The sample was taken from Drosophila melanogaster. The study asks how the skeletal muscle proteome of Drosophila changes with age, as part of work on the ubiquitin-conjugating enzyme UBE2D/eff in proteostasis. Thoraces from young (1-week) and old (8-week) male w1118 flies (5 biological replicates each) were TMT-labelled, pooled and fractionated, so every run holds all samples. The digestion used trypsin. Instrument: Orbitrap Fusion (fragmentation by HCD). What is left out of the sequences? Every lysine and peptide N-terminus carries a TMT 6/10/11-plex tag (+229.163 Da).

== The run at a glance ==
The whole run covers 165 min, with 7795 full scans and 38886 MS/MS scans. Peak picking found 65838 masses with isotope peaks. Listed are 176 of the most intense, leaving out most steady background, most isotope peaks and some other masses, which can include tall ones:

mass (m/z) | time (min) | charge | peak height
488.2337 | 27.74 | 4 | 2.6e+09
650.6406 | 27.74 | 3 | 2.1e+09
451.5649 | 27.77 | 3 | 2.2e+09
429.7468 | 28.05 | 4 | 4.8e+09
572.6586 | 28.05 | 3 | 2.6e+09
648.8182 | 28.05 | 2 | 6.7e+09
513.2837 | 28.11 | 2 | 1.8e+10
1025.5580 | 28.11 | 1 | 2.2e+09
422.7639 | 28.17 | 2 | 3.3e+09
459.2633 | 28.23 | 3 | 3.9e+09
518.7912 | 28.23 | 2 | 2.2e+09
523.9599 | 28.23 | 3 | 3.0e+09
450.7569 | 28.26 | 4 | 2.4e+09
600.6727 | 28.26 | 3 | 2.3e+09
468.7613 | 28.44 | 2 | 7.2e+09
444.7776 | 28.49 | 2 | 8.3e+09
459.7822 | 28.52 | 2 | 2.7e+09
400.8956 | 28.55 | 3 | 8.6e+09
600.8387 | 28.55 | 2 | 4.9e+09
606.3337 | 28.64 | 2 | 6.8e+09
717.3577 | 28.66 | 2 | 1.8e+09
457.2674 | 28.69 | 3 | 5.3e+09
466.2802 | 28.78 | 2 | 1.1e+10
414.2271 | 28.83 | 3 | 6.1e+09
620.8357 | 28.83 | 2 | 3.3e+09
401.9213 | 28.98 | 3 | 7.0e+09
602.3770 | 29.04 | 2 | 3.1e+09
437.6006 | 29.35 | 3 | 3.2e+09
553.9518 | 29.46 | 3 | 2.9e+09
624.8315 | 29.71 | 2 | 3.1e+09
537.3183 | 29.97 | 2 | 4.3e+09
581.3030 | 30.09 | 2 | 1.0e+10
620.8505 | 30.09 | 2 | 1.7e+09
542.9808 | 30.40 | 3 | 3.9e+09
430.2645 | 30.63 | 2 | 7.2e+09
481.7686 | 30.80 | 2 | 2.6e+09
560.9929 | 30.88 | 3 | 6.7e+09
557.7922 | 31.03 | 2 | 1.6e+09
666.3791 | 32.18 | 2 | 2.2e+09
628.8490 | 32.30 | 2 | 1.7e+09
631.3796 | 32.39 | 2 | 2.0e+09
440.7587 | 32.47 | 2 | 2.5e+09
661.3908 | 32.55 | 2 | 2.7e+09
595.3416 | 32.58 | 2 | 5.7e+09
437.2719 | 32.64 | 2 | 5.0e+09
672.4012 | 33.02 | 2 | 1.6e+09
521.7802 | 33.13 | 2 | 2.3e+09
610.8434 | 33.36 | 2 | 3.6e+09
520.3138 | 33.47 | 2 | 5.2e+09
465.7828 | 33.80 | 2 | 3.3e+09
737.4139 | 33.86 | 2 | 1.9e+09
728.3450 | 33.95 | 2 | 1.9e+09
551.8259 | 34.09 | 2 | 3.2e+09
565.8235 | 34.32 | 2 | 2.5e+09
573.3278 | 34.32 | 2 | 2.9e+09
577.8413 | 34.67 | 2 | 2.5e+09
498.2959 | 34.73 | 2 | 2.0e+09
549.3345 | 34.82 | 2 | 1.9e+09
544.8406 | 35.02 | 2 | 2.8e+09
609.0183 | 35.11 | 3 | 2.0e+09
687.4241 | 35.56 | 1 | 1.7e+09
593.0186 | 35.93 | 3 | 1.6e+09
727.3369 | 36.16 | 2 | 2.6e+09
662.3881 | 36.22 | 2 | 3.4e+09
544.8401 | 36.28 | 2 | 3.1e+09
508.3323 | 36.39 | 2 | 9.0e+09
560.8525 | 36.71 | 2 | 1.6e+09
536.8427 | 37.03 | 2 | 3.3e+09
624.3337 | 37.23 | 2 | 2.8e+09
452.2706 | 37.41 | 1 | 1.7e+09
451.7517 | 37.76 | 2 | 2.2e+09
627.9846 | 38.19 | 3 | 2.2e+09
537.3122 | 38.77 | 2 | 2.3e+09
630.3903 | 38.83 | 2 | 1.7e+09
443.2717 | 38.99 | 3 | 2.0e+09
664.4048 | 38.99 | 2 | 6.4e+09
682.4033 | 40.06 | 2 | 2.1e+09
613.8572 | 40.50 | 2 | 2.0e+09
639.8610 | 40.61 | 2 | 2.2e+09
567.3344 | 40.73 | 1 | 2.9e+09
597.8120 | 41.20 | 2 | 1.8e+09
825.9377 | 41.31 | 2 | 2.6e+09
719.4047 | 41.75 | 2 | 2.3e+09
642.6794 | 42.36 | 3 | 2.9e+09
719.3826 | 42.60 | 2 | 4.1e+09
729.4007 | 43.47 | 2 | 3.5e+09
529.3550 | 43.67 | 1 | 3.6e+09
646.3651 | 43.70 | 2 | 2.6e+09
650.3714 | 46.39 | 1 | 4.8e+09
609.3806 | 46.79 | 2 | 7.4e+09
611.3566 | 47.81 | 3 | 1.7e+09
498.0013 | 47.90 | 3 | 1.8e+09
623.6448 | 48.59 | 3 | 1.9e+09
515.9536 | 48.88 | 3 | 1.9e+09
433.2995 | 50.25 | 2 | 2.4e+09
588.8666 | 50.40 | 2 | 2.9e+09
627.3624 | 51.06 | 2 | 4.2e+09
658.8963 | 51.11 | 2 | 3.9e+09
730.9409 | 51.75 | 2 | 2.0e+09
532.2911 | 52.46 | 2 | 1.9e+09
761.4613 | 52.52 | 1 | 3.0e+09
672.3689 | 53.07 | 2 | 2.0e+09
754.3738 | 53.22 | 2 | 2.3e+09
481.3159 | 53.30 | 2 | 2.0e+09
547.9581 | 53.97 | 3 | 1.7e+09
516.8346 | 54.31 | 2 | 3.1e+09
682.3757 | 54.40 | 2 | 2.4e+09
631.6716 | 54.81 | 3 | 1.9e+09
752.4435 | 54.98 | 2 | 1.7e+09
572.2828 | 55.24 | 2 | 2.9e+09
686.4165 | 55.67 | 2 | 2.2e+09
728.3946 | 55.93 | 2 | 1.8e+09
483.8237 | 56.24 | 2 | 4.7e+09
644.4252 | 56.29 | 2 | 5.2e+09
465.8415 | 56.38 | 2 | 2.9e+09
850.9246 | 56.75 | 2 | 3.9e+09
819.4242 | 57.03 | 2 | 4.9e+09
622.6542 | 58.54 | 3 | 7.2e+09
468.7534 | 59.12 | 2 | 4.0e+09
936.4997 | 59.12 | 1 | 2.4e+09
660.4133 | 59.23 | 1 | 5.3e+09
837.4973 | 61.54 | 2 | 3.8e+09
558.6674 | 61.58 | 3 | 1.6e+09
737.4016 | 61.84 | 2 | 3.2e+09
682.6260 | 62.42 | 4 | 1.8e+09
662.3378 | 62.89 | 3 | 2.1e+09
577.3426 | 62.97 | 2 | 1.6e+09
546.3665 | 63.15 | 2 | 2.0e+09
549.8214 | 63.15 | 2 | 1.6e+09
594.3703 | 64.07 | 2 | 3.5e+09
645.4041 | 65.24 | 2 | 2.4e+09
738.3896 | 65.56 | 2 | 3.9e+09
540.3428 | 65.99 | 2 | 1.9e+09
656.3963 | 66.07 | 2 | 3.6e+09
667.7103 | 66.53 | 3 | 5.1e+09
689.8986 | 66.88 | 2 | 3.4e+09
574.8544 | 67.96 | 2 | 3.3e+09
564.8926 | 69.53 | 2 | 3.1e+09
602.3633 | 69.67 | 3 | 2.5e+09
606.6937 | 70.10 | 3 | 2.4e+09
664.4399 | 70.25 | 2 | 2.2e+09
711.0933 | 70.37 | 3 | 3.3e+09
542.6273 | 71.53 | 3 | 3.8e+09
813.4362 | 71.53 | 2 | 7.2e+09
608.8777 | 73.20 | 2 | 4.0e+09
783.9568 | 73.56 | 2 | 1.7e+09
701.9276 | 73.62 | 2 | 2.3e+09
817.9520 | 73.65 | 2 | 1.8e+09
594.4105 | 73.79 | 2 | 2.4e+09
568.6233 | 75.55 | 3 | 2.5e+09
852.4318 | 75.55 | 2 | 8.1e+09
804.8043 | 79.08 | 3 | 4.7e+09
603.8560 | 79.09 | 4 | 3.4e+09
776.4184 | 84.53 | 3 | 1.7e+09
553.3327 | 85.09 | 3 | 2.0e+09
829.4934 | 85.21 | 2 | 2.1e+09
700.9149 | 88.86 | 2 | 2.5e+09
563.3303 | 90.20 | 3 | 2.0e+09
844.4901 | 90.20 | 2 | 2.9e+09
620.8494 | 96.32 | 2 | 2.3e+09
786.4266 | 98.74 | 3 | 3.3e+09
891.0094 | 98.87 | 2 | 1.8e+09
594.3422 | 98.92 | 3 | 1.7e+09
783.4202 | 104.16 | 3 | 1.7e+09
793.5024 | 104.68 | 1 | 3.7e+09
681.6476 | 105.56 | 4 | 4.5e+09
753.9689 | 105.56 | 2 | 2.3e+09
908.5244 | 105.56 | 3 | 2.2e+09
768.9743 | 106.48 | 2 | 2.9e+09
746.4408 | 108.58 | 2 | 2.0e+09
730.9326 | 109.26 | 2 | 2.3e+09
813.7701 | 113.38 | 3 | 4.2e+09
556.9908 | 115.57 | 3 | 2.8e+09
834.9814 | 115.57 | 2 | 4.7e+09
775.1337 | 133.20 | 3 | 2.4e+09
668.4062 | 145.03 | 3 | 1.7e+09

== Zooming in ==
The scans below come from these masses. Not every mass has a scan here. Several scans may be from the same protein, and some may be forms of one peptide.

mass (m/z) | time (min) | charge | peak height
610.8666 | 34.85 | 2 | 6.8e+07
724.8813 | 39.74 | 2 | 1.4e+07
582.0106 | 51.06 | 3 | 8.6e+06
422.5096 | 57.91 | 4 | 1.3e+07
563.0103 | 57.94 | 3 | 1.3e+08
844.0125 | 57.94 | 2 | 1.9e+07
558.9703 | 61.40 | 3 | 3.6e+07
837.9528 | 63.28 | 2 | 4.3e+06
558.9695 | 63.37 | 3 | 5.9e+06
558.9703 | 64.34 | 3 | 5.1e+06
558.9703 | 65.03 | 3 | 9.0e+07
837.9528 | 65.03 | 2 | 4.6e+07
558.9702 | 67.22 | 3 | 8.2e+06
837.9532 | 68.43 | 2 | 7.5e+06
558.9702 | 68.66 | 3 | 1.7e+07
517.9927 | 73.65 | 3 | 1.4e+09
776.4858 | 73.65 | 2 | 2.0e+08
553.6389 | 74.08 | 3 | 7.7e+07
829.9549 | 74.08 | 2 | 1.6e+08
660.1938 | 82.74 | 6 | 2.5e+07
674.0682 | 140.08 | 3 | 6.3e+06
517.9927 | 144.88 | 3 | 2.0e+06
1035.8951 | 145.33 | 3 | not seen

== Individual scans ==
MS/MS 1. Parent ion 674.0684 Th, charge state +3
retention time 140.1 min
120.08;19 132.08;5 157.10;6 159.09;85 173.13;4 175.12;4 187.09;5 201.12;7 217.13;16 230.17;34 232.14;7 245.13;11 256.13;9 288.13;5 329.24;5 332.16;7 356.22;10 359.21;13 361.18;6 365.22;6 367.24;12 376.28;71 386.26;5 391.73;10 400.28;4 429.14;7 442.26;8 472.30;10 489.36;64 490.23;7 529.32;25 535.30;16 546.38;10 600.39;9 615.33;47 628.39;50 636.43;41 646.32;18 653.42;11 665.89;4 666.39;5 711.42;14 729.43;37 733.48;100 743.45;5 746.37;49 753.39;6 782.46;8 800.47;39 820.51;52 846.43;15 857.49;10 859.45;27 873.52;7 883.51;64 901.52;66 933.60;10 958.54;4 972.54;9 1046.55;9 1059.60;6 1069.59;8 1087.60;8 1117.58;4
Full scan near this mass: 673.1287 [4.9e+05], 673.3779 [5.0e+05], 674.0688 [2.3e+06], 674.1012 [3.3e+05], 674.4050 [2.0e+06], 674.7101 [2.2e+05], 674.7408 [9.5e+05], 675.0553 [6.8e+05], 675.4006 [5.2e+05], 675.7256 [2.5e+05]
Peak identities: y1 +K 376.28; y2 +L 489.36; y3 +F 636.43; y4 +P 733.48; y4++ 367.24; y5 +S 820.51; y6 +L 933.60; b1 +E 359.21; b2 +I 472.30; b3 +G 529.32; b4 +V 628.39; b5 +T 729.43; b6 +A 800.47; b7 +T 901.52; b8 +W 1087.60; b5-H2O 711.42; b6-H2O 782.46; b7-H2O 883.51; b8-H2O 1069.59; a4 600.39; a7 873.52; a8 1059.60; GV internal 157.10; VT-CO internal 173.13; VT internal 201.12; PF-CO internal 217.13; PF internal 245.13; TW internal 288.13; SPF internal 332.16; imm. F 120.08; imm. W 159.09; whole tag 230.17
Match: EIGVTATWLSPFLK (firm, 99%)
Source protein: alpha-glucosidase (Mal-A4, A1Z7E8)

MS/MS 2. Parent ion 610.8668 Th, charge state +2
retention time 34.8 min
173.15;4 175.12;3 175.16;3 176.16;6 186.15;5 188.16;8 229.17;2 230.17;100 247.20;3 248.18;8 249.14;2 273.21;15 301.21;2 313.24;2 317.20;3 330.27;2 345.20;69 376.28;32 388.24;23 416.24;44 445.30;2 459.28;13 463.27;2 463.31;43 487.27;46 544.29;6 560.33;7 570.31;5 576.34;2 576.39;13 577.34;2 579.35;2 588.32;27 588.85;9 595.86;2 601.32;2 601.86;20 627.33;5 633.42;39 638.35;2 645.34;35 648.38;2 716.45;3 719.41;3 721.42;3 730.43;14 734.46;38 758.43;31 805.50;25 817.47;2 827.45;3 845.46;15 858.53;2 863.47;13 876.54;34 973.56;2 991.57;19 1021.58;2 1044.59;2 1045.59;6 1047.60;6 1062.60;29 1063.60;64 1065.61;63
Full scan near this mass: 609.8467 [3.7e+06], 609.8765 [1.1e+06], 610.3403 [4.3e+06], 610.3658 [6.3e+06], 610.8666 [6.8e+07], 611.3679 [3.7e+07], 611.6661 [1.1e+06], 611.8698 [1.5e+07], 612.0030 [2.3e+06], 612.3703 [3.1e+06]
Peak identities: y1 +K 376.28; y2 +S 463.31; y3 +L 576.39; y4 +G 633.42; y5 +T 734.46; y6 +A 805.50; y7 +A 876.54; b1 +D 345.20; b2 +A 416.24; b3 +A 487.27; b4 +T 588.32; b5 +G 645.34; b6 +L 758.43; b7 +S 845.46; y2-H2O 445.30; y5-H2O 716.45; y7-H2O 858.53; b4-H2O 570.31; b5-H2O 627.33; b7-H2O 827.45; a1 317.20; a2 388.24; a3 459.28; a4 560.33; a6 730.43; a7 817.47; precursor-H2O++ 601.86; whole tag 230.17
Match: DAATGLSK (firm, 99%)
Source protein: Splicing factor U2AF 50 kDa subunit (U2af50, Q24562)

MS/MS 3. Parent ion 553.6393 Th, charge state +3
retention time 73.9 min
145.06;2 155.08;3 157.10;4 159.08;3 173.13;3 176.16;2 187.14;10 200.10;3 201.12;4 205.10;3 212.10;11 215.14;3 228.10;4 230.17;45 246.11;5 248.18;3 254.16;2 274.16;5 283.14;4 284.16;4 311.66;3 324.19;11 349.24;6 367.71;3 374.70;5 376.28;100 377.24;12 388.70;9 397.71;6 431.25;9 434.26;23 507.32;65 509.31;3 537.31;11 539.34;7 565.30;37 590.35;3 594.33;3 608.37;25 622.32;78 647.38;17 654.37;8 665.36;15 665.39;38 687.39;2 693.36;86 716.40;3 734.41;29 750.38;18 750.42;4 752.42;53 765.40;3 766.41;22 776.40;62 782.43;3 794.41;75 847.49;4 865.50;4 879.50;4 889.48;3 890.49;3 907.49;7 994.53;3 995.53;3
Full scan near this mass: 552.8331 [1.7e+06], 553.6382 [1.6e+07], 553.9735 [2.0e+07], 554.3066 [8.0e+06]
Peak identities: y1 +K 376.28; y2 +M 507.32; y2++ 254.16; y3 +T 608.37; y4 +G 665.39; y5 +S 752.42; y6 +L 865.50; b1 +F 377.24; b2 +G 434.26; b3 +M 565.30; b4 +G 622.32; b5 +A 693.36; b6 +T 794.41; b7 +L 907.49; b8 +S 994.53; y3-H2O 590.35; y4-H2O 647.38; y4-H2O++ 324.19; y5-H2O 734.41; y5-H2O++ 367.71; y6-H2O 847.49; b6-H2O 776.40; b7-H2O 889.48; a1 349.24; a3 537.31; a4 594.33; a5 665.36; a6 766.41; a7 879.50; SG internal 145.06; GT internal 159.08; LS-CO internal 173.13; TL-CO internal 187.14; LS internal 201.12; TL internal 215.14; SGT-H2O internal 228.10; SGT internal 246.11; whole tag 230.17; b7-H2O iso1 890.49; b8 iso1 995.53
Match: FGMGATLSGTMK (firm, 99%)
Source protein: Very long-chain specific acyl-CoA dehydrogenase, mitochondrial (CG7461-RB, C9QPI7)

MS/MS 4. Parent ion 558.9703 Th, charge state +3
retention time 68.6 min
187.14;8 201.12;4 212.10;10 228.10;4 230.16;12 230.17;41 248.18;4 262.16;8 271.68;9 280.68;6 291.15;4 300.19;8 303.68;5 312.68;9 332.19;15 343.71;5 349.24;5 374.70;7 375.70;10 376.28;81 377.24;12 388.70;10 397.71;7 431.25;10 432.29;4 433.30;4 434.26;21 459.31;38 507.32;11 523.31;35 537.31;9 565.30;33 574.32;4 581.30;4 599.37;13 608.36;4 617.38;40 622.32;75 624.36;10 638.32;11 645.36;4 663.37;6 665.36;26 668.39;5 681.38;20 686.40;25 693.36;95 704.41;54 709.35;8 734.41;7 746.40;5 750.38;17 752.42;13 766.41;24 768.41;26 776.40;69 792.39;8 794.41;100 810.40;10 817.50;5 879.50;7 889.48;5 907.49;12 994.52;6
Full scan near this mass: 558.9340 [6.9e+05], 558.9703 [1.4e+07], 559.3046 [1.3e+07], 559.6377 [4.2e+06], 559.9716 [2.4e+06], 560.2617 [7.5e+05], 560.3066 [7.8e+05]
Compared with scan 3, this peptide measures about 15.99 Da heavier. The peaks in common include that scan's b2, b3, b4, b5, b6, b7, b8 and y1. Shifted by that mass, divided by the ion's charge: scan 3's y2 to 523.31, y2++ to 262.16, y3 to 624.36, y4 to 681.38, y5 to 768.41.
Peak identities: y1 +K 376.28; y2 +M(ox) 523.31; y2++ 262.16; y3 +T 624.36; y3++ 312.68; y4 +G 681.38; y5 +S 768.41; b1 +F 377.24; b2 +G 434.26; b3 +M 565.30; b4 +G 622.32; b5 +A 693.36; b6 +T 794.41; b7 +L 907.49; b8 +S 994.52; y2-CH4SO 459.31; y2-CH4SO++ 230.16; y3-CH4SO++ 280.68; y3-H2O++ 303.68; y4-CH4SO 617.38; y4-H2O 663.37; y4-H2O++ 332.19; y5-CH4SO 704.41; y5-H2O++ 375.70; y6-CH4SO 817.50; b6-H2O 776.40; b7-H2O 889.48; a1 349.24; a3 537.31; a5 665.36; a6 766.41; a7 879.50; LS internal 201.12; whole tag 230.17
Match: FGMGATLSGTM(ox)K (firm, 99%)
Source protein: Very long-chain specific acyl-CoA dehydrogenase, mitochondrial (CG7461-RB, C9QPI7)

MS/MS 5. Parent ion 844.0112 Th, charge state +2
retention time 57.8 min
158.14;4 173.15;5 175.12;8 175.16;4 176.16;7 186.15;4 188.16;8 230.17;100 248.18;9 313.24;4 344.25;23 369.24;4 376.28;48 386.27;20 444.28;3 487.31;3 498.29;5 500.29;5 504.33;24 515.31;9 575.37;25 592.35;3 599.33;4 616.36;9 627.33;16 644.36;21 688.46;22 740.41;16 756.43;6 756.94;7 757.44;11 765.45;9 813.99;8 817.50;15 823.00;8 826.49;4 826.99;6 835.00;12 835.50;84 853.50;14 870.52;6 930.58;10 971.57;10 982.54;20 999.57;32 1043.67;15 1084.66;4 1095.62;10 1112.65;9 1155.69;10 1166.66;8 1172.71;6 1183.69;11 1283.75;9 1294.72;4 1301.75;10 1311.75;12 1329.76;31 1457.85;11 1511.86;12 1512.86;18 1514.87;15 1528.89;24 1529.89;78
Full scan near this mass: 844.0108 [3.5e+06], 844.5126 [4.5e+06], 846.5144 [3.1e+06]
Peak identities: y1 +K 376.28; y2 +Q 504.33; y3 +A 575.37; y4 +L 688.46; y5 +E 817.50; y6 +I 930.58; y7 +L 1043.67; y8 +E 1172.71; y9 +E 1301.75; b1 +R 386.27; b2 +E 515.31; b3 +E 644.36; b4 +L 757.44; b5 +I 870.52; b6 +E 999.57; b6++ 500.29; b7 +L 1112.65; b8 +A 1183.69; b8++ 592.35; b9 +Q 1311.75; y2-NH3 487.31; y9-H2O 1283.75; b2-NH3 498.29; b3-NH3 627.33; b4-NH3 740.41; b5-NH3 853.50; b6-NH3 982.54; b7-NH3 1095.62; b8-NH3 1166.66; b9-NH3 1294.72; a3 616.36; a6 971.57; a7 1084.66; a8 1155.69; precursor-H2O++ 835.00; precursor-NH3++ 835.50; whole tag 230.17
Match: REELIELAQK (firm, 99%)
Source protein: Short-chain dehydrogenase/reductase 3 (Ldsdh1, Q8SWZ9)

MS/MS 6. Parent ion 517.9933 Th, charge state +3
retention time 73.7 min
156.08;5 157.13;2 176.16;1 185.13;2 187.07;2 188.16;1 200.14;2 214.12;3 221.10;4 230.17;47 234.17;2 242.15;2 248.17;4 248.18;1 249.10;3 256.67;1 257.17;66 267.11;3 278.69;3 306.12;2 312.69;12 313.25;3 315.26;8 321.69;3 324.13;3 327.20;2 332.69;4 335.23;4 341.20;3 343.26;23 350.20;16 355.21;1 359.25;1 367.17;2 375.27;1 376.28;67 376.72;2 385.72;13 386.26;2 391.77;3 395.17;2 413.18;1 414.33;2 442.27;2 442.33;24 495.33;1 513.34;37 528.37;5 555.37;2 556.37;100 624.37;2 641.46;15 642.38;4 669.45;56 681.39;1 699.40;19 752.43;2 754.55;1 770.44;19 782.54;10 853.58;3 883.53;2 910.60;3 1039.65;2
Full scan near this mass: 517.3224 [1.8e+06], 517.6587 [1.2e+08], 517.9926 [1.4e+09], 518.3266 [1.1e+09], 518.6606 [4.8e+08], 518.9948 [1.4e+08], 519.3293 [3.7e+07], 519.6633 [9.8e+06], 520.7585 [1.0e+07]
Peak identities: y1 +K 376.28; y2 +H 513.34; y2++ 257.17; y3 +E 642.38; y3++ 321.69; y4 +G 699.40; y4++ 350.20; y5 +A 770.44; y5++ 385.72; y6 +L 883.53; y6++ 442.27; b1 +L 343.26; b2 +V 442.33; b3 +N 556.37; b4 +L 669.45; b5 +L 782.54; b6 +A 853.58; b7 +G 910.60; b8 +E 1039.65; y1-NH3 359.25; y2-H2O 495.33; y3-H2O 624.37; y3-H2O++ 312.69; y4-H2O 681.39; y4-H2O++ 341.20; y5-H2O 752.43; y5-H2O++ 376.72; a1 315.26; a2 414.33; a3 528.37; a4 641.46; a5 754.55; LA-CO internal 157.13; LA internal 185.13; GE internal 187.07; VN internal 214.12; LAG internal 242.15; EH-H2O internal 249.10; EH internal 267.11; GEH-H2O internal 306.12; GEH internal 324.13; VNL internal 327.20; AGEH internal 395.17; whole tag 230.17
Match: LVNLLAGEHK (firm, 99%)
Source protein: IP05783p (GstE9-RA, D8FT08)

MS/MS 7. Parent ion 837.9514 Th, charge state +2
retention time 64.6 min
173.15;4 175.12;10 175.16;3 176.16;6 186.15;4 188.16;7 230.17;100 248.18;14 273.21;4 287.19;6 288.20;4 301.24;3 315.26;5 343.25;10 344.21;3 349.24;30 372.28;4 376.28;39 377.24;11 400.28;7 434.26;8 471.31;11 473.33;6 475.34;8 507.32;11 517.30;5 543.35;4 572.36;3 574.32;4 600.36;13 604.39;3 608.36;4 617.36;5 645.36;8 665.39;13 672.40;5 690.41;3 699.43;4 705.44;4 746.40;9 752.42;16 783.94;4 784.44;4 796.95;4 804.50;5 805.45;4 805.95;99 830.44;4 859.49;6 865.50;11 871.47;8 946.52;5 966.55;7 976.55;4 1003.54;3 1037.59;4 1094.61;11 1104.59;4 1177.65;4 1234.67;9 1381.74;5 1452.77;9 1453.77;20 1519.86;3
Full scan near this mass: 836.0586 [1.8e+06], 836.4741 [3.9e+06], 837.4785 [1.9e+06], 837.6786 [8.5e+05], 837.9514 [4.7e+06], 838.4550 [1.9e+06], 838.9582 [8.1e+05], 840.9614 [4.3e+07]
Same neutral mass as scan 4, at another charge, but 4 min earlier. A modification may sit on another residue here, which would move the fragments between the two sites. Recurring here: that scan's b1, b2 and y1.
Peak identities: y1 +K 376.28; y2 +M 507.32; y3 +T 608.36; y4 +G 665.39; y5 +S 752.42; y6 +L 865.50; y7 +T 966.55; y8 +A 1037.59; y9 +G 1094.61; b1 +F 377.24; b2 +G 434.26; y10-CH4SO 1177.65; y11-CH4SO 1234.67; b3-CH4SO 517.30; b4-CH4SO 574.32; b5-CH4SO 645.36; b6-CH4SO 746.40; b7-CH4SO 859.49; b8-CH4SO 946.52; b9-CH4SO 1003.54; b10-CH4SO 1104.59; a1 349.24; precursor-CH4SO++ 805.95; whole tag 230.17
Match: FGM(ox)GATLSGTMK (firm, 99%)
Source protein: Very long-chain specific acyl-CoA dehydrogenase, mitochondrial (CG7461-RB, C9QPI7)

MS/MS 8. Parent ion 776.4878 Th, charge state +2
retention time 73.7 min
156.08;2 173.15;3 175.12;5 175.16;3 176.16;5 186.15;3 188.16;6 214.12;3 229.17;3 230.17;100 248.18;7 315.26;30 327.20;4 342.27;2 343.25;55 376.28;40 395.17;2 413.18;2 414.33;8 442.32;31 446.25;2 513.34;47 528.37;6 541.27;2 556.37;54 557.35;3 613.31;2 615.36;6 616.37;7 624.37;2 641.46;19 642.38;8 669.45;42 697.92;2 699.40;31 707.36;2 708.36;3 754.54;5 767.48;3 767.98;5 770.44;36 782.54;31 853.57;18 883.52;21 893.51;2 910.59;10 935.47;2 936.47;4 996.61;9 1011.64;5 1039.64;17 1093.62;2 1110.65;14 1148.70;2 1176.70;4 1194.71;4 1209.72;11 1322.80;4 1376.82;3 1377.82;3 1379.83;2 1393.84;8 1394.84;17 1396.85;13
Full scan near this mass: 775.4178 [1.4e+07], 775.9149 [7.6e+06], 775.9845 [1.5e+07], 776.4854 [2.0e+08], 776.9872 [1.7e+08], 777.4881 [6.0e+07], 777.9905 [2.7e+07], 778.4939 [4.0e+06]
The same neutral mass as scan 6, in a different charge state and at about the same time. Recurring here: that scan's b7, b8, y1, y2, y3, y4, y5 and y6.
Peak identities: y1 +K 376.28; y2 +H 513.34; y3 +E 642.38; y4 +G 699.40; y5 +A 770.44; y6 +L 883.52; y7 +L 996.61; y8 +N 1110.65; y9 +V 1209.72; b1 +L 343.25; b2 +V 442.32; b3 +N 556.37; b4 +L 669.45; b5 +L 782.54; b6 +A 853.57; b7 +G 910.59; b8 +E 1039.64; b9 +H 1176.70; y3-H2O 624.37; y8-NH3 1093.62; a1 315.26; a2 414.33; a3 528.37; a4 641.46; a5 754.54; a8 1011.64; a9 1148.70; precursor-H2O++ 767.48; precursor-NH3++ 767.98; VN internal 214.12; VNL internal 327.20; AGEH internal 395.17; whole tag 230.17
Match: LVNLLAGEHK (firm, 99%)
Source protein: IP05783p (GstE9-RA, D8FT08)

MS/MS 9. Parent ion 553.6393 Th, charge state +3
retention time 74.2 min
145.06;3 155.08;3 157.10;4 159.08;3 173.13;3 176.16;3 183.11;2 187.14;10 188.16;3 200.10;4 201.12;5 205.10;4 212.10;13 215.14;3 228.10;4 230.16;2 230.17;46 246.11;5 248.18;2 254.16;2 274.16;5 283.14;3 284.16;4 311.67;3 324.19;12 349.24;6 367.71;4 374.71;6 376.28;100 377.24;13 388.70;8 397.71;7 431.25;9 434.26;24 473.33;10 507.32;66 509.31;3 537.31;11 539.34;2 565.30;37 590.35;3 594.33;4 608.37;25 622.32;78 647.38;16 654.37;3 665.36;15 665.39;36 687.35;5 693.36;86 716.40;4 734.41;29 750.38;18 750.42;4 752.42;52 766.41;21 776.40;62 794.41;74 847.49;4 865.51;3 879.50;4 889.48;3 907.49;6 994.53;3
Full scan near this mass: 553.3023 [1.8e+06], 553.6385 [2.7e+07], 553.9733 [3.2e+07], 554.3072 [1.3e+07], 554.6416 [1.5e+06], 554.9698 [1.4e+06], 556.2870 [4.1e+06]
The same precursor as scan 3 and at about the same time. Shared peaks include that scan's b8, y1, y2, y2++, y3, y4, y5 and y6.
Peak identities: y1 +K 376.28; y2 +M 507.32; y2++ 254.16; y3 +T 608.37; y4 +G 665.39; y5 +S 752.42; y6 +L 865.51; b1 +F 377.24; b2 +G 434.26; b3 +M 565.30; b4 +G 622.32; b5 +A 693.36; b6 +T 794.41; b7 +L 907.49; b8 +S 994.53; y3-H2O 590.35; y4-H2O 647.38; y4-H2O++ 324.19; y5-H2O 734.41; y5-H2O++ 367.71; y6-H2O 847.49; b6-H2O 776.40; b7-H2O 889.48; a1 349.24; a3 537.31; a4 594.33; a5 665.36; a6 766.41; a7 879.50; SG internal 145.06; GT internal 159.08; LS-CO internal 173.13; LS-H2O internal 183.11; TL-CO internal 187.14; LS internal 201.12; TL internal 215.14; SGT-H2O internal 228.10; SGT internal 246.11; whole tag 230.17
Match: FGMGATLSGTMK (firm, 99%)
Source protein: Very long-chain specific acyl-CoA dehydrogenase, mitochondrial (CG7461-RB, C9QPI7)

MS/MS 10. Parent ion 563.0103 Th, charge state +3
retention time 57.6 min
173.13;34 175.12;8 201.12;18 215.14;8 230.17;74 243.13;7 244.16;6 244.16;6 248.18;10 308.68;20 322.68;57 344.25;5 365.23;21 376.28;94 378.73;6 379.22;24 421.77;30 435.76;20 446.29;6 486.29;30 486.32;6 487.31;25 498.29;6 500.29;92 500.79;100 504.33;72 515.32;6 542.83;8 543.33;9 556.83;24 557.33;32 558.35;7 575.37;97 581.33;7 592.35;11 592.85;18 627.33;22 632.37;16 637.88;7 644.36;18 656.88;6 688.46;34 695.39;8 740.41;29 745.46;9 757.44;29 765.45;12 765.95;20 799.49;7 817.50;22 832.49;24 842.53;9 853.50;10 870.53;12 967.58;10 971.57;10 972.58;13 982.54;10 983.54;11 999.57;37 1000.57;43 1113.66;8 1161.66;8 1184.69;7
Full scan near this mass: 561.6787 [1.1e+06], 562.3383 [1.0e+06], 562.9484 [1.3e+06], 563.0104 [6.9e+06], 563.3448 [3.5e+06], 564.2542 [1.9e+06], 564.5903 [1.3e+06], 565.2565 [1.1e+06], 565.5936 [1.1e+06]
The same neutral mass as scan 5, at another charge and at about the same time. Shared peaks include that scan's b6, b6++, b8++, y1, y2, y3, y4 and y5.
Peak identities: y1 +K 376.28; y2 +Q 504.33; y3 +A 575.37; y4 +L 688.46; y5 +E 817.50; b2 +RE 515.32; b3 +E 644.36; b3++ 322.68; b4 +L 757.44; b4++ 379.22; b5 +I 870.53; b5++ 435.76; b6 +E 999.57; b6++ 500.29; b7++ +L 556.83; b8++ +A 592.35; y2-H2O 486.32; y2-NH3 487.31; y2-NH3++ 244.16; y3-NH3 558.35; y5-H2O 799.49; b2-NH3 498.29; b3-NH3 627.33; b4-NH3 740.41; b5-NH3 853.50; b6-NH3 982.54; a5 842.53; a6 971.57; precursor-NH3+++ 557.33; EL-CO internal 215.14; EL internal 243.13; whole tag 230.17; b6++ iso1 500.79; a6 iso1 972.58; b6-NH3 iso1 983.54; b6 iso1 1000.57
Match: REELIELAQK (firm, 99%)
Source protein: Short-chain dehydrogenase/reductase 3 (Ldsdh1, Q8SWZ9)

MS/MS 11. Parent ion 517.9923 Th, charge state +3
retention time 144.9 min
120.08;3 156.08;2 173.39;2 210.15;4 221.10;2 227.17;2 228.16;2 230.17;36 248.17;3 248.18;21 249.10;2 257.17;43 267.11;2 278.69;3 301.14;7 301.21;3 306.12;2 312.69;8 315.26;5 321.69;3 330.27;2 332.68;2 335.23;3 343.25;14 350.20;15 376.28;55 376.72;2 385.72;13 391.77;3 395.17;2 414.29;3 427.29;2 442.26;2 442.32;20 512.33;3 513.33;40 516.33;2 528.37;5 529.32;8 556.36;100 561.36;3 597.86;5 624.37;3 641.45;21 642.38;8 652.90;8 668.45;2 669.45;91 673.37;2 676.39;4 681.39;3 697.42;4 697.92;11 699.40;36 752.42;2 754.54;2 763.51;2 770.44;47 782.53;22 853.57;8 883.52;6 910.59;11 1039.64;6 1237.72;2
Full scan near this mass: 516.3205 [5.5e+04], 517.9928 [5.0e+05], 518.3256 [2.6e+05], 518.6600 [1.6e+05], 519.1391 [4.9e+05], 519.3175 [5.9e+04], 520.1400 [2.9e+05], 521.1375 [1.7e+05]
Same precursor as scan 6, but 71 min later. Shared peaks include that scan's y3, y3++, y4, y4++, y5, y5++, y6 and y6++.
Peak identities: y1 +K 376.28; y2 +H 513.33; y2++ 257.17; y3 +E 642.38; y3++ 321.69; y4 +G 699.40; y4++ 350.20; y5 +A 770.44; y5++ 385.72; y6 +L 883.52; y6++ 442.26; b1 +L 343.25; b2 +V 442.32; b3 +N 556.36; b4 +L 669.45; b5 +L 782.53; b6 +A 853.57; b7 +G 910.59; b8 +E 1039.64; y3-H2O 624.37; y3-H2O++ 312.69; y4-H2O 681.39; y5-H2O 752.42; y5-H2O++ 376.72; a1 315.26; a3 528.37; a4 641.45; a5 754.54; LL internal 227.17; EH-H2O internal 249.10; EH internal 267.11; AGEH internal 395.17; whole tag 230.17
Match: LVNLLAGEHK (firm, 99%)
Source protein: IP05783p (GstE9-RA, D8FT08)

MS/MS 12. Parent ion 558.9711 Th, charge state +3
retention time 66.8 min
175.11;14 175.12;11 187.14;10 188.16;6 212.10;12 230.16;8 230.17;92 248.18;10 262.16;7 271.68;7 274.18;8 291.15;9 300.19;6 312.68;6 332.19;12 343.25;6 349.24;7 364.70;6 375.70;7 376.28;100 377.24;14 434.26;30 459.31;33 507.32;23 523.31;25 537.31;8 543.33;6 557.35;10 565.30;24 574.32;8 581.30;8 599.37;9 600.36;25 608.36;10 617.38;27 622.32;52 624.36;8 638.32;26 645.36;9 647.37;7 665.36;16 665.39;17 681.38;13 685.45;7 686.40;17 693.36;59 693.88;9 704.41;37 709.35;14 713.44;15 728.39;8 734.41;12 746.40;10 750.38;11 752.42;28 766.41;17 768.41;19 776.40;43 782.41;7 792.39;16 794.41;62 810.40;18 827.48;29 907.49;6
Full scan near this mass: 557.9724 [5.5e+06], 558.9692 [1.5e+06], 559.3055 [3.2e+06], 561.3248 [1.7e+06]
The same precursor as scan 4, but 2 min earlier. Recurring here: scan 4's b7, y1, y2, y2++, y3, y3++, y4 and y5.
Peak identities: y1 +K 376.28; y2 +M(ox) 523.31; y2++ 262.16; y3 +T 624.36; y3++ 312.68; y4 +G 681.38; y5 +S 768.41; b1 +F 377.24; b2 +G 434.26; b3 +M 565.30; b4 +G 622.32; b5 +A 693.36; b6 +T 794.41; b7 +L 907.49; y2-CH4SO 459.31; y2-CH4SO++ 230.16; y4-CH4SO 617.38; y4-H2O++ 332.19; y5-CH4SO 704.41; y5-H2O++ 375.70; b6-H2O 776.40; a1 349.24; a3 537.31; a5 665.36; a6 766.41; whole tag 230.17
Match: FGMGATLSGTM(ox)K (tentative, 60%) or FGM(ox)GATLSGTMK (tentative, 40%)
Source protein: Very long-chain specific acyl-CoA dehydrogenase, mitochondrial (CG7461-RB, C9QPI7)

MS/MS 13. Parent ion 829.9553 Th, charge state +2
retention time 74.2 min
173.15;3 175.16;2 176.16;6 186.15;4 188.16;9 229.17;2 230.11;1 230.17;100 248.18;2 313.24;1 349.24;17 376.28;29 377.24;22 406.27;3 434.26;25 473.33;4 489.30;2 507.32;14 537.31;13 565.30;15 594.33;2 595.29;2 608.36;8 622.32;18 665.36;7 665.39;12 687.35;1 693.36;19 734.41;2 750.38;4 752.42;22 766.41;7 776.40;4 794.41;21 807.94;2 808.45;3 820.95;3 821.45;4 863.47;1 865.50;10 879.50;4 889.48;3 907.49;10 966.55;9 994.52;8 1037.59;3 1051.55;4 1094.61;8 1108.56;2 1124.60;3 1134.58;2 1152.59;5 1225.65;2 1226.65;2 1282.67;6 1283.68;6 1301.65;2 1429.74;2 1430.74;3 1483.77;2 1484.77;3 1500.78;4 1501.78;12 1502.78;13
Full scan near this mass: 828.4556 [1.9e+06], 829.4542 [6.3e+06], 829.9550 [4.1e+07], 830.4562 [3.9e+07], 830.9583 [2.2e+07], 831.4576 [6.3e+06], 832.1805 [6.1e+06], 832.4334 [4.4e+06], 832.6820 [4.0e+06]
Same neutral mass as scan 3, in a different charge state and at about the same time. Recurring here: scan 3's b7, b8, y1, y2, y3, y4, y5 and y6.
Peak identities: y1 +K 376.28; y2 +M 507.32; y3 +T 608.36; y4 +G 665.39; y5 +S 752.42; y6 +L 865.50; y7 +T 966.55; y8 +A 1037.59; y9 +G 1094.61; y10 +M 1225.65; y11 +G 1282.67; b1 +F 377.24; b2 +G 434.26; b3 +M 565.30; b4 +G 622.32; b5 +A 693.36; b6 +T 794.41; b7 +L 907.49; b8 +S 994.52; b9 +G 1051.55; b10 +T 1152.59; y2-H2O 489.30; y5-H2O 734.41; b6-H2O 776.40; b7-H2O 889.48; b10-H2O 1134.58; a1 349.24; a2 406.27; a3 537.31; a4 594.33; a5 665.36; a6 766.41; a7 879.50; a10 1124.60; precursor-H2O++ 820.95; GAT internal 230.11; whole tag 230.17; precursor-H2O++ iso1 821.45; y10 iso1 1226.65; y11 iso1 1283.68
Match: FGMGATLSGTMK (firm, 99%)
Source protein: Very long-chain specific acyl-CoA dehydrogenase, mitochondrial (CG7461-RB, C9QPI7)

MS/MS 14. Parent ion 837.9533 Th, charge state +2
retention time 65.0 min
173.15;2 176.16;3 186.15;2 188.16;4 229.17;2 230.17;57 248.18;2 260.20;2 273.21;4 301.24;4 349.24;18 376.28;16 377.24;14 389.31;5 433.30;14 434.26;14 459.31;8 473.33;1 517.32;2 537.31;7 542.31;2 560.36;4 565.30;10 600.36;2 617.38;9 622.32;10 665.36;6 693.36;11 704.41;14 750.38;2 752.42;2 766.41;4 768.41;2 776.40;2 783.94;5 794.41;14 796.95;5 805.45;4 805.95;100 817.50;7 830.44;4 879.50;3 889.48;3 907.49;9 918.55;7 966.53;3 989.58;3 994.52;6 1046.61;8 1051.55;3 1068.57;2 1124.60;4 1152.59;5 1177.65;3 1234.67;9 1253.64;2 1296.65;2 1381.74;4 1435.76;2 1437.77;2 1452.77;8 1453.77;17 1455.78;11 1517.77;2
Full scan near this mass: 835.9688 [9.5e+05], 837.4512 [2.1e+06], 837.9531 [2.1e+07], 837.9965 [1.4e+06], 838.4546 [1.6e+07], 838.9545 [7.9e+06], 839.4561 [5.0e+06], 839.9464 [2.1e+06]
Same neutral mass as scan 4, in a different charge state, but 4 min earlier. The peaks in common include scan 4's b3, b4, b5, b6, b7, b8, y1 and y5.
Peak identities: y1 +K 376.28; y5 768.41; b1 +F 377.24; b2 +G 434.26; b3 +M 565.30; b4 +G 622.32; b5 +A 693.36; b6 +T 794.41; b7 +L 907.49; b8 +S 994.52; b9 +G 1051.55; b10 +T 1152.59; y2-CH4SO 459.31; y3-CH4SO 560.36; y4-CH4SO 617.38; y5-CH4SO 704.41; y6-CH4SO 817.50; y7-CH4SO 918.55; y8-CH4SO 989.58; y9-CH4SO 1046.61; y10-CH4SO 1177.65; y11-CH4SO 1234.67; b6-H2O 776.40; b7-H2O 889.48; a1 349.24; a3 537.31; a5 665.36; a6 766.41; a7 879.50; a8 966.53; a10 1124.60; precursor-CH4SO++ 805.95; whole tag 230.17
Match: FGMGATLSGTM(ox)K (firm, 99%)
Source protein: Very long-chain specific acyl-CoA dehydrogenase, mitochondrial (CG7461-RB, C9QPI7)

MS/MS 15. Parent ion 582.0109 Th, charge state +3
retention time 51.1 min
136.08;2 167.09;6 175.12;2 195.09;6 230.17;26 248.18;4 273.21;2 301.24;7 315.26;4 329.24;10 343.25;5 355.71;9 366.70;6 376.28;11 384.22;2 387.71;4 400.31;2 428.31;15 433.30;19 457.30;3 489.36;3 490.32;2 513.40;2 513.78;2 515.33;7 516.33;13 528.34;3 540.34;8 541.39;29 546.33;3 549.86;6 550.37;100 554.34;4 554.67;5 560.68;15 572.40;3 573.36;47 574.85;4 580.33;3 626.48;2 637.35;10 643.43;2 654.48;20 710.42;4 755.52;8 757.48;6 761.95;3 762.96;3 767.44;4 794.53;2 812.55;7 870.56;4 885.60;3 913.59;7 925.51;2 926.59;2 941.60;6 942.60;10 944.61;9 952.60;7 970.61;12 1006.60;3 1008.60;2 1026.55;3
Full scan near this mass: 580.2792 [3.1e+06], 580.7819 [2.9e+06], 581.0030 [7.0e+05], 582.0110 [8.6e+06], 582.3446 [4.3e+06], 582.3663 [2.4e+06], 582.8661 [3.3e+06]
Peak identities: y1 +K 376.28; y2 +G 433.30; y3 +M(ox) 580.33; y4 +G 637.35; y5++ +H 387.71; b1 +V 329.24; b2 +V 428.31; b3 +L 541.39; b4 +I 654.48; b5 +T 755.52; b6 +G 812.55; b7 +T 913.59; b8 +G 970.61; b9++ +H 554.34; y3-CH4SO 516.33; y4-CH4SO 573.36; y5-CH4SO 710.42; y5-CH4SO++ 355.71; y6-CH4SO 767.44; y8-CH4SO 925.51; y9-CH4SO 1026.55; b6-H2O 794.53; b8-H2O 952.60; a1 301.24; a2 400.31; a3 513.40; a4 626.48; a7 885.60; precursor-CH4SO+++ 560.68; whole tag 230.17
Match: VVLITGTGHGM(ox)GK (firm, 99%)
Source protein: Short-chain dehydrogenase/reductase 3 (Ldsdh1, Q8SWZ9)

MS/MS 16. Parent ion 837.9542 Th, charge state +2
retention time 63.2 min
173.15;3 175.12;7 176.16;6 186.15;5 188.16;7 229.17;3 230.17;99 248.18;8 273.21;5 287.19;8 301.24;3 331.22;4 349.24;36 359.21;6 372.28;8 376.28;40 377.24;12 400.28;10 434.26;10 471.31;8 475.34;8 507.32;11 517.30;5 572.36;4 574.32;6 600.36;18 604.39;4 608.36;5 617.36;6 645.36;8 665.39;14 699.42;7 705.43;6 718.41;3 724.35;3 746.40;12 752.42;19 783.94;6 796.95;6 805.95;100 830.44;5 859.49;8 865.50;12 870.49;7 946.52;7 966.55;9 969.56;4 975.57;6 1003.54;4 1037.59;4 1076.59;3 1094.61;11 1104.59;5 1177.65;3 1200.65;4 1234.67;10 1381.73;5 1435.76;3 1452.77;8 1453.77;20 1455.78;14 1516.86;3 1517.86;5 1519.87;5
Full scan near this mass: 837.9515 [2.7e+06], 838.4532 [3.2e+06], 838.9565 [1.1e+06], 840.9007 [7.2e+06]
The same precursor as scan 14, but 2 min earlier. A modification may sit on another residue here, which would move the fragments between the two sites. The peaks in common include scan 14's b1, b2 and y1.
Peak identities: y1 +K 376.28; y2 +M 507.32; y3 +T 608.36; y4 +G 665.39; y5 +S 752.42; y6 +L 865.50; y7 +T 966.55; y8 +A 1037.59; y9 +G 1094.61; b1 +F 377.24; b2 +G 434.26; y9-H2O 1076.59; y10-CH4SO 1177.65; y11-CH4SO 1234.67; b3-CH4SO 517.30; b4-CH4SO 574.32; b5-CH4SO 645.36; b6-CH4SO 746.40; b7-CH4SO 859.49; b8-CH4SO 946.52; b9-CH4SO 1003.54; b10-CH4SO 1104.59; a1 349.24; precursor-CH4SO++ 805.95; whole tag 230.17
Match: FGM(ox)GATLSGTMK (firm, 99%)
Source protein: Very long-chain specific acyl-CoA dehydrogenase, mitochondrial (CG7461-RB, C9QPI7)
Apparently also in the isolation window: GIAEVGNVTEVK (2+, m/z 837.50): b2 400.28; b3 471.31; y2 475.34; b4 600.36; y3 604.39; b5 699.42; y4 705.43; b7 870.49; b8 969.56; y7 975.57

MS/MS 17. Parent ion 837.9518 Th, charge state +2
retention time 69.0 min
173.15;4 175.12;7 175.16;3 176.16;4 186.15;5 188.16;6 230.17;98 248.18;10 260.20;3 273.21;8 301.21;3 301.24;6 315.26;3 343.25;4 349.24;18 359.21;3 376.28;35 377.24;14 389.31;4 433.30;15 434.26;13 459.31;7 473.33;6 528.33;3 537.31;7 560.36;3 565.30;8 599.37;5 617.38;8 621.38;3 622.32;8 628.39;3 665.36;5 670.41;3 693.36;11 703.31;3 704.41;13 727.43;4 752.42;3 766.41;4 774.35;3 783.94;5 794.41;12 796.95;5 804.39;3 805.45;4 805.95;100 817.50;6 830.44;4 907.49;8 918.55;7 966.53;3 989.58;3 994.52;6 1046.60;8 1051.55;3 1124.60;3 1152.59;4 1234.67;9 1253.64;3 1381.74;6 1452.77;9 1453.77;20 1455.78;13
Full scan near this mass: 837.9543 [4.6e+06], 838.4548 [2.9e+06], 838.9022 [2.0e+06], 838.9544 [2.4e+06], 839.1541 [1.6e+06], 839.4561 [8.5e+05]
The same neutral mass as scan 4, at another charge and at about the same time. The peaks in common include scan 4's b2, b3, b4, b5, b6, b7, b8 and y1.
Peak identities: y1 +K 376.28; b1 +F 377.24; b2 +G 434.26; b3 +M 565.30; b4 +G 622.32; b5 +A 693.36; b6 +T 794.41; b7 +L 907.49; b8 +S 994.52; b9 +G 1051.55; b10 +T 1152.59; y2-CH4SO 459.31; y3-CH4SO 560.36; y4-CH4SO 617.38; y5-CH4SO 704.41; y6-CH4SO 817.50; y7-CH4SO 918.55; y8-CH4SO 989.58; y9-CH4SO 1046.60; y11-CH4SO 1234.67; a1 349.24; a3 537.31; a5 665.36; a6 766.41; a8 966.53; a10 1124.60; precursor-CH4SO++ 805.95; whole tag 230.17
Match: FGMGATLSGTM(ox)K (firm, 99%)
Source protein: Very long-chain specific acyl-CoA dehydrogenase, mitochondrial (CG7461-RB, C9QPI7)

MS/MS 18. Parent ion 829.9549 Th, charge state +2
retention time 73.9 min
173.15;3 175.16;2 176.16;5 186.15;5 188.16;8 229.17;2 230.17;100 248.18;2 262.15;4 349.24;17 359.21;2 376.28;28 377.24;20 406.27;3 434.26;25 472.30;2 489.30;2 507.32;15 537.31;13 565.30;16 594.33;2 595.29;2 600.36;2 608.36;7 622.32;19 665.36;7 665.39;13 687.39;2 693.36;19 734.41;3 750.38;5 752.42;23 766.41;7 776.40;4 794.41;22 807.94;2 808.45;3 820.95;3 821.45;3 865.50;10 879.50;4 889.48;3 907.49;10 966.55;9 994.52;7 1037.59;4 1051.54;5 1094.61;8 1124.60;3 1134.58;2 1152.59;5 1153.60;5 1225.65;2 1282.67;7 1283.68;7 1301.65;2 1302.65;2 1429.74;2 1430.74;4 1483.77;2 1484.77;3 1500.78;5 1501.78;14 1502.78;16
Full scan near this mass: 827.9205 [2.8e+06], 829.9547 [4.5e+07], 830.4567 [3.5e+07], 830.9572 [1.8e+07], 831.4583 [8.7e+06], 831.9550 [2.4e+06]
The same precursor as scan 13 and at about the same time. Shared peaks include that scan's y4, y5, y6, y7, y8, y9, y10 and y11.
Peak identities: y1 +K 376.28; y2 +M 507.32; y3 +T 608.36; y4 +G 665.39; y5 +S 752.42; y6 +L 865.50; y7 +T 966.55; y8 +A 1037.59; y9 +G 1094.61; y10 +M 1225.65; y11 +G 1282.67; b1 +F 377.24; b2 +G 434.26; b3 +M 565.30; b4 +G 622.32; b5 +A 693.36; b6 +T 794.41; b7 +L 907.49; b8 +S 994.52; b9 +G 1051.54; b10 +T 1152.59; y2-H2O 489.30; y5-H2O 734.41; b6-H2O 776.40; b7-H2O 889.48; b10-H2O 1134.58; a1 349.24; a2 406.27; a3 537.31; a4 594.33; a5 665.36; a6 766.41; a7 879.50; a10 1124.60; precursor-H2O++ 820.95; whole tag 230.17; precursor-H2O++ iso1 821.45; b10 iso1 1153.60; y11 iso1 1283.68
Match: FGMGATLSGTMK (firm, 99%)
Source protein: Very long-chain specific acyl-CoA dehydrogenase, mitochondrial (CG7461-RB, C9QPI7)

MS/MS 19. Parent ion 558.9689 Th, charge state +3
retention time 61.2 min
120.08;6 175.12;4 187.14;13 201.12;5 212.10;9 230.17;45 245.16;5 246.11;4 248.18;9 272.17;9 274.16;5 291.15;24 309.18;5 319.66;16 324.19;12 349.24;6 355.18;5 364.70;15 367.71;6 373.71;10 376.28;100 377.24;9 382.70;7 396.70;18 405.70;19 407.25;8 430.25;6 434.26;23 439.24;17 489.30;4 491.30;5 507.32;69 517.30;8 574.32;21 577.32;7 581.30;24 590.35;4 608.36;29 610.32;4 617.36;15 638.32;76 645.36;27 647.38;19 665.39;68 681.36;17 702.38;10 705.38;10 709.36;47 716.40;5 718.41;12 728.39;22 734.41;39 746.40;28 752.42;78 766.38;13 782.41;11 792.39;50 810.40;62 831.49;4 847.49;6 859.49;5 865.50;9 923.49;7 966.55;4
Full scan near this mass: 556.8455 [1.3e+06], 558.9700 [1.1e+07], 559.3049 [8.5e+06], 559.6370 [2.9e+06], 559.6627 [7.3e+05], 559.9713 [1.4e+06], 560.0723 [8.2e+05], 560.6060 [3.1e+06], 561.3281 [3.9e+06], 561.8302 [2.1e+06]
Same neutral mass as scan 7, in a different charge state, but 3 min earlier. The peaks in common include scan 7's b2, y1, y2, y3, y4, y5, y6 and y7.
Peak identities: y1 +K 376.28; y2 +M 507.32; y3 +T 608.36; y4 +G 665.39; y5 +S 752.42; y6 +L 865.50; y7 +T 966.55; b1 +F 377.24; b2 +G 434.26; b3 +M(ox) 581.30; b4 +G 638.32; b5 +A 709.36; b6 +T 810.40; b7 +L 923.49; y2-H2O 489.30; y3-H2O 590.35; y4-H2O 647.38; y4-H2O++ 324.19; y5-H2O 734.41; y5-H2O++ 367.71; y6-H2O 847.49; b3-CH4SO 517.30; b4-CH4SO 574.32; b5-CH4SO 645.36; b6-CH4SO 746.40; b6-H2O 792.39; b7-CH4SO 859.49; a1 349.24; a4 610.32; a5 681.36; a6 782.41; LS internal 201.12; SGT internal 246.11; imm. F 120.08; whole tag 230.17
Match: FGM(ox)GATLSGTMK (firm, 99%)
Source protein: Very long-chain specific acyl-CoA dehydrogenase, mitochondrial (CG7461-RB, C9QPI7)

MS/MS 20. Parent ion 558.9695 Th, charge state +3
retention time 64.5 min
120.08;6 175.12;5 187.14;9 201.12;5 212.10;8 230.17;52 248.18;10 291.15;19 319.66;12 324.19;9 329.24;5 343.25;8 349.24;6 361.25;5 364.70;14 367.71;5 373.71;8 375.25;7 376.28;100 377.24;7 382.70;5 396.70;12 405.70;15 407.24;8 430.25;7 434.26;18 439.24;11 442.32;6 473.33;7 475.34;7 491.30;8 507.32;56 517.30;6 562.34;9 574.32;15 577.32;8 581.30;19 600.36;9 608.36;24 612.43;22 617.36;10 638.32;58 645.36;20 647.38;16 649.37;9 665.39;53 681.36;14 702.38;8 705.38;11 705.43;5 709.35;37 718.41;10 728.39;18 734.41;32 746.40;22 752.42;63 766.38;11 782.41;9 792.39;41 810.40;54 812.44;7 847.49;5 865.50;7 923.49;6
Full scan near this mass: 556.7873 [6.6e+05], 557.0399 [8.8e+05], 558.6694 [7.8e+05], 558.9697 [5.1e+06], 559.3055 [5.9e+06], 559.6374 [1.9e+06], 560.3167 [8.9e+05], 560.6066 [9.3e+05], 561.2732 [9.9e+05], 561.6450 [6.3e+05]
Same neutral mass as scan 7, at another charge and at about the same time. The peaks in common include that scan's b1, b2, y1, y2, y3, y4, y5 and y6.
Peak identities: y1 +K 376.28; y2 +M 507.32; y3 +T 608.36; y4 +G 665.39; y5 +S 752.42; y6 +L 865.50; b1 +F 377.24; b2 +G 434.26; b3 +M(ox) 581.30; b4 +G 638.32; b5 +A 709.35; b6 +T 810.40; b7 +L 923.49; y4-H2O 647.38; y4-H2O++ 324.19; y5-H2O 734.41; y5-H2O++ 367.71; y6-H2O 847.49; b3-CH4SO 517.30; b4-CH4SO 574.32; b5-CH4SO 645.36; b6-CH4SO 746.40; b6-H2O 792.39; a1 349.24; a5 681.36; a6 782.41; LS internal 201.12; imm. F 120.08; whole tag 230.17
Match: FGM(ox)GATLSGTMK (firm, 99%)
Source protein: Very long-chain specific acyl-CoA dehydrogenase, mitochondrial (CG7461-RB, C9QPI7)

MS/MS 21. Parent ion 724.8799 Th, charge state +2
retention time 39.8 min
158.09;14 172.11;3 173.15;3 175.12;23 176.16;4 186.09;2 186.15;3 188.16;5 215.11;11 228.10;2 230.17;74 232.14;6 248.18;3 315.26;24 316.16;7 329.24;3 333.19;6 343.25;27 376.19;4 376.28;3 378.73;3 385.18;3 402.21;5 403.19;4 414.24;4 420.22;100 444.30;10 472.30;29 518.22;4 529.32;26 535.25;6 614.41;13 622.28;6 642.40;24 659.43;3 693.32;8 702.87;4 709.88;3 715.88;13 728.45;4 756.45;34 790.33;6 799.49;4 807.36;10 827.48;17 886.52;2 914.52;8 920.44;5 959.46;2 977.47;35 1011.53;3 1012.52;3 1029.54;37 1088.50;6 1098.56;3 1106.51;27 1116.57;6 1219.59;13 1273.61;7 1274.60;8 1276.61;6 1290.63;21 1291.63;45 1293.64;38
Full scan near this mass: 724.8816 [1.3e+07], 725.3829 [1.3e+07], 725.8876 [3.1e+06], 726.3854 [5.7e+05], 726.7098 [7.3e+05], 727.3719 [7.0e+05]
Peak identities: y1 +R 175.12; y2 +G 232.14; y3 +T 333.19; y4 +S 420.22; y5 +D 535.25; y6 +S 622.28; y7 +A 693.32; y8 +N 807.36; y9 +L 920.44; y10 +G 977.47; y11 +E 1106.51; b1 +L 343.25; b2 +E 472.30; b3 +G 529.32; b4 +L 642.40; b5 +N 756.45; b6 +A 827.48; b7 +S 914.52; b8 +D 1029.54; b9 +S 1116.57; y1-NH3 158.09; y2-NH3 215.11; y3-NH3 316.16; y4-H2O 402.21; y4-NH3 403.19; y5-NH3 518.22; y8-NH3 790.33; y10-H2O 959.46; y11-H2O 1088.50; b8-H2O 1011.53; b8-NH3 1012.52; b9-H2O 1098.56; a1 315.26; a2 444.30; a4 614.41; a5 728.45; a6 799.49; a7 886.52; precursor-H2O++ 715.88; NA internal 186.09; whole tag 230.17
Match: LEGLNASDSTGR (firm, 99%)
Source protein: GH06923p (Reps, Q8MQS4)

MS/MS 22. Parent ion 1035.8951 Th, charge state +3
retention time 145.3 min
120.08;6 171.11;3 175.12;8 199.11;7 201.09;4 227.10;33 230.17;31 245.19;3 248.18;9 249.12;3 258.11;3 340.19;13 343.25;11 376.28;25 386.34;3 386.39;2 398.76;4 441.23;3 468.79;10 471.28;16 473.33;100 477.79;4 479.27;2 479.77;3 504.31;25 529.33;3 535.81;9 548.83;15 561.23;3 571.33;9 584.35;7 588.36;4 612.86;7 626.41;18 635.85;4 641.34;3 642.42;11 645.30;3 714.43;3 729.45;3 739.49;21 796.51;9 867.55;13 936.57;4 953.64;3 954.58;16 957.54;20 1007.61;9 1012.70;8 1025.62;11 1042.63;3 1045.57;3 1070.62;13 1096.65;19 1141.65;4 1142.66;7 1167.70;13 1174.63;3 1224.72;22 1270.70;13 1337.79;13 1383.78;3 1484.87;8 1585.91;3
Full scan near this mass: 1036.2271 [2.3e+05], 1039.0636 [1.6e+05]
Peak identities: y1 +K 376.28; y2 +P 473.33; y3 +D 588.36; y7 1045.57; b1 +I 343.25; b2 +W 529.33; b3 +I 642.42; b4 +S 729.45; b7 +NGG 957.54; b8 +I 1070.62; b9 +A 1141.65; b10 +E 1270.70; b11 +I 1383.78; y3-NH3 571.33; a8 1042.63; imm. F 120.08; whole tag 230.17
Match: IWISNGGIAEIMTVFAQTEQVDPK (firm, 99%)
Source protein: Very long-chain specific acyl-CoA dehydrogenase, mitochondrial (CG7461-RB, C9QPI7)

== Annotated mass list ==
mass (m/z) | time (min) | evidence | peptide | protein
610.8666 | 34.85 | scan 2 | DAATGLSK | U2af50
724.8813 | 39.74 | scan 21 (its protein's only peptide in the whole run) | LEGLNASDSTGR | Reps (rests on one peptide)
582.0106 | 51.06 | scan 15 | VVLITGTGHGM(ox)GK | Ldsdh1
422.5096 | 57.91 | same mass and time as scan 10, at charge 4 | REELIELAQK | Ldsdh1
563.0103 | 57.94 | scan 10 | REELIELAQK | Ldsdh1
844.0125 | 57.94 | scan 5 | REELIELAQK | Ldsdh1
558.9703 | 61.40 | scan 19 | FGM(ox)GATLSGTMK | Very long-chain specific acyl-CoA dehydrogenase, mitochondrial (C9QPI7)
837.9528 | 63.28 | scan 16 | FGM(ox)GATLSGTMK | Very long-chain specific acyl-CoA dehydrogenase, mitochondrial (C9QPI7)
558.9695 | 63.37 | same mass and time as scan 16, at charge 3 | FGM(ox)GATLSGTMK | Very long-chain specific acyl-CoA dehydrogenase, mitochondrial (C9QPI7)
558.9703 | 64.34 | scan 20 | FGM(ox)GATLSGTMK | Very long-chain specific acyl-CoA dehydrogenase, mitochondrial (C9QPI7)
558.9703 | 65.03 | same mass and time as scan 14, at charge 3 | FGMGATLSGTM(ox)K | Very long-chain specific acyl-CoA dehydrogenase, mitochondrial (C9QPI7)
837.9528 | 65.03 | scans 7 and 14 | FGMGATLSGTM(ox)K | Very long-chain specific acyl-CoA dehydrogenase, mitochondrial (C9QPI7)
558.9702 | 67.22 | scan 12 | FGMGATLSGTM(ox)K (site uncertain) | Very long-chain specific acyl-CoA dehydrogenase, mitochondrial (C9QPI7)
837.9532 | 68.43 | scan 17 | FGMGATLSGTM(ox)K | Very long-chain specific acyl-CoA dehydrogenase, mitochondrial (C9QPI7)
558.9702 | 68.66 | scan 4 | FGMGATLSGTM(ox)K | Very long-chain specific acyl-CoA dehydrogenase, mitochondrial (C9QPI7)
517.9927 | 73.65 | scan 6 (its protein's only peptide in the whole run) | LVNLLAGEHK | GstE9-RA (rests on one peptide)
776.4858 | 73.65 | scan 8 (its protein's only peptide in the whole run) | LVNLLAGEHK | GstE9-RA (rests on one peptide)
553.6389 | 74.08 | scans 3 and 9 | FGMGATLSGTMK | Very long-chain specific acyl-CoA dehydrogenase, mitochondrial (C9QPI7)
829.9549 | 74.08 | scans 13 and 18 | FGMGATLSGTMK | Very long-chain specific acyl-CoA dehydrogenase, mitochondrial (C9QPI7)
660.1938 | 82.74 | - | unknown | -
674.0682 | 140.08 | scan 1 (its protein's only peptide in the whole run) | EIGVTATWLSPFLK | Mal-A4 (rests on one peptide)
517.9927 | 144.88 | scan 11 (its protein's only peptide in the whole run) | LVNLLAGEHK | GstE9-RA (rests on one peptide)
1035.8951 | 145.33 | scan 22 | IWISNGGIAEIMTVFAQTEQVDPK | Very long-chain specific acyl-CoA dehydrogenase, mitochondrial (C9QPI7)

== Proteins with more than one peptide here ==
- Scans 3, 4, 7, 9, 12, 13, 14, 16, 17, 18, 19, 20 and 22: 2 peptides of Very long-chain specific acyl-CoA dehydrogenase, mitochondrial (CG7461-RB, C9QPI7). These scans cover residues 238-261 and 332-343 of its 644 residues.
- Scans 5, 10 and 15: 2 peptides of Short-chain dehydrogenase/reductase 3 (Ldsdh1, Q8SWZ9). These scans cover residues 60-72 and 119-128 of its 320 residues.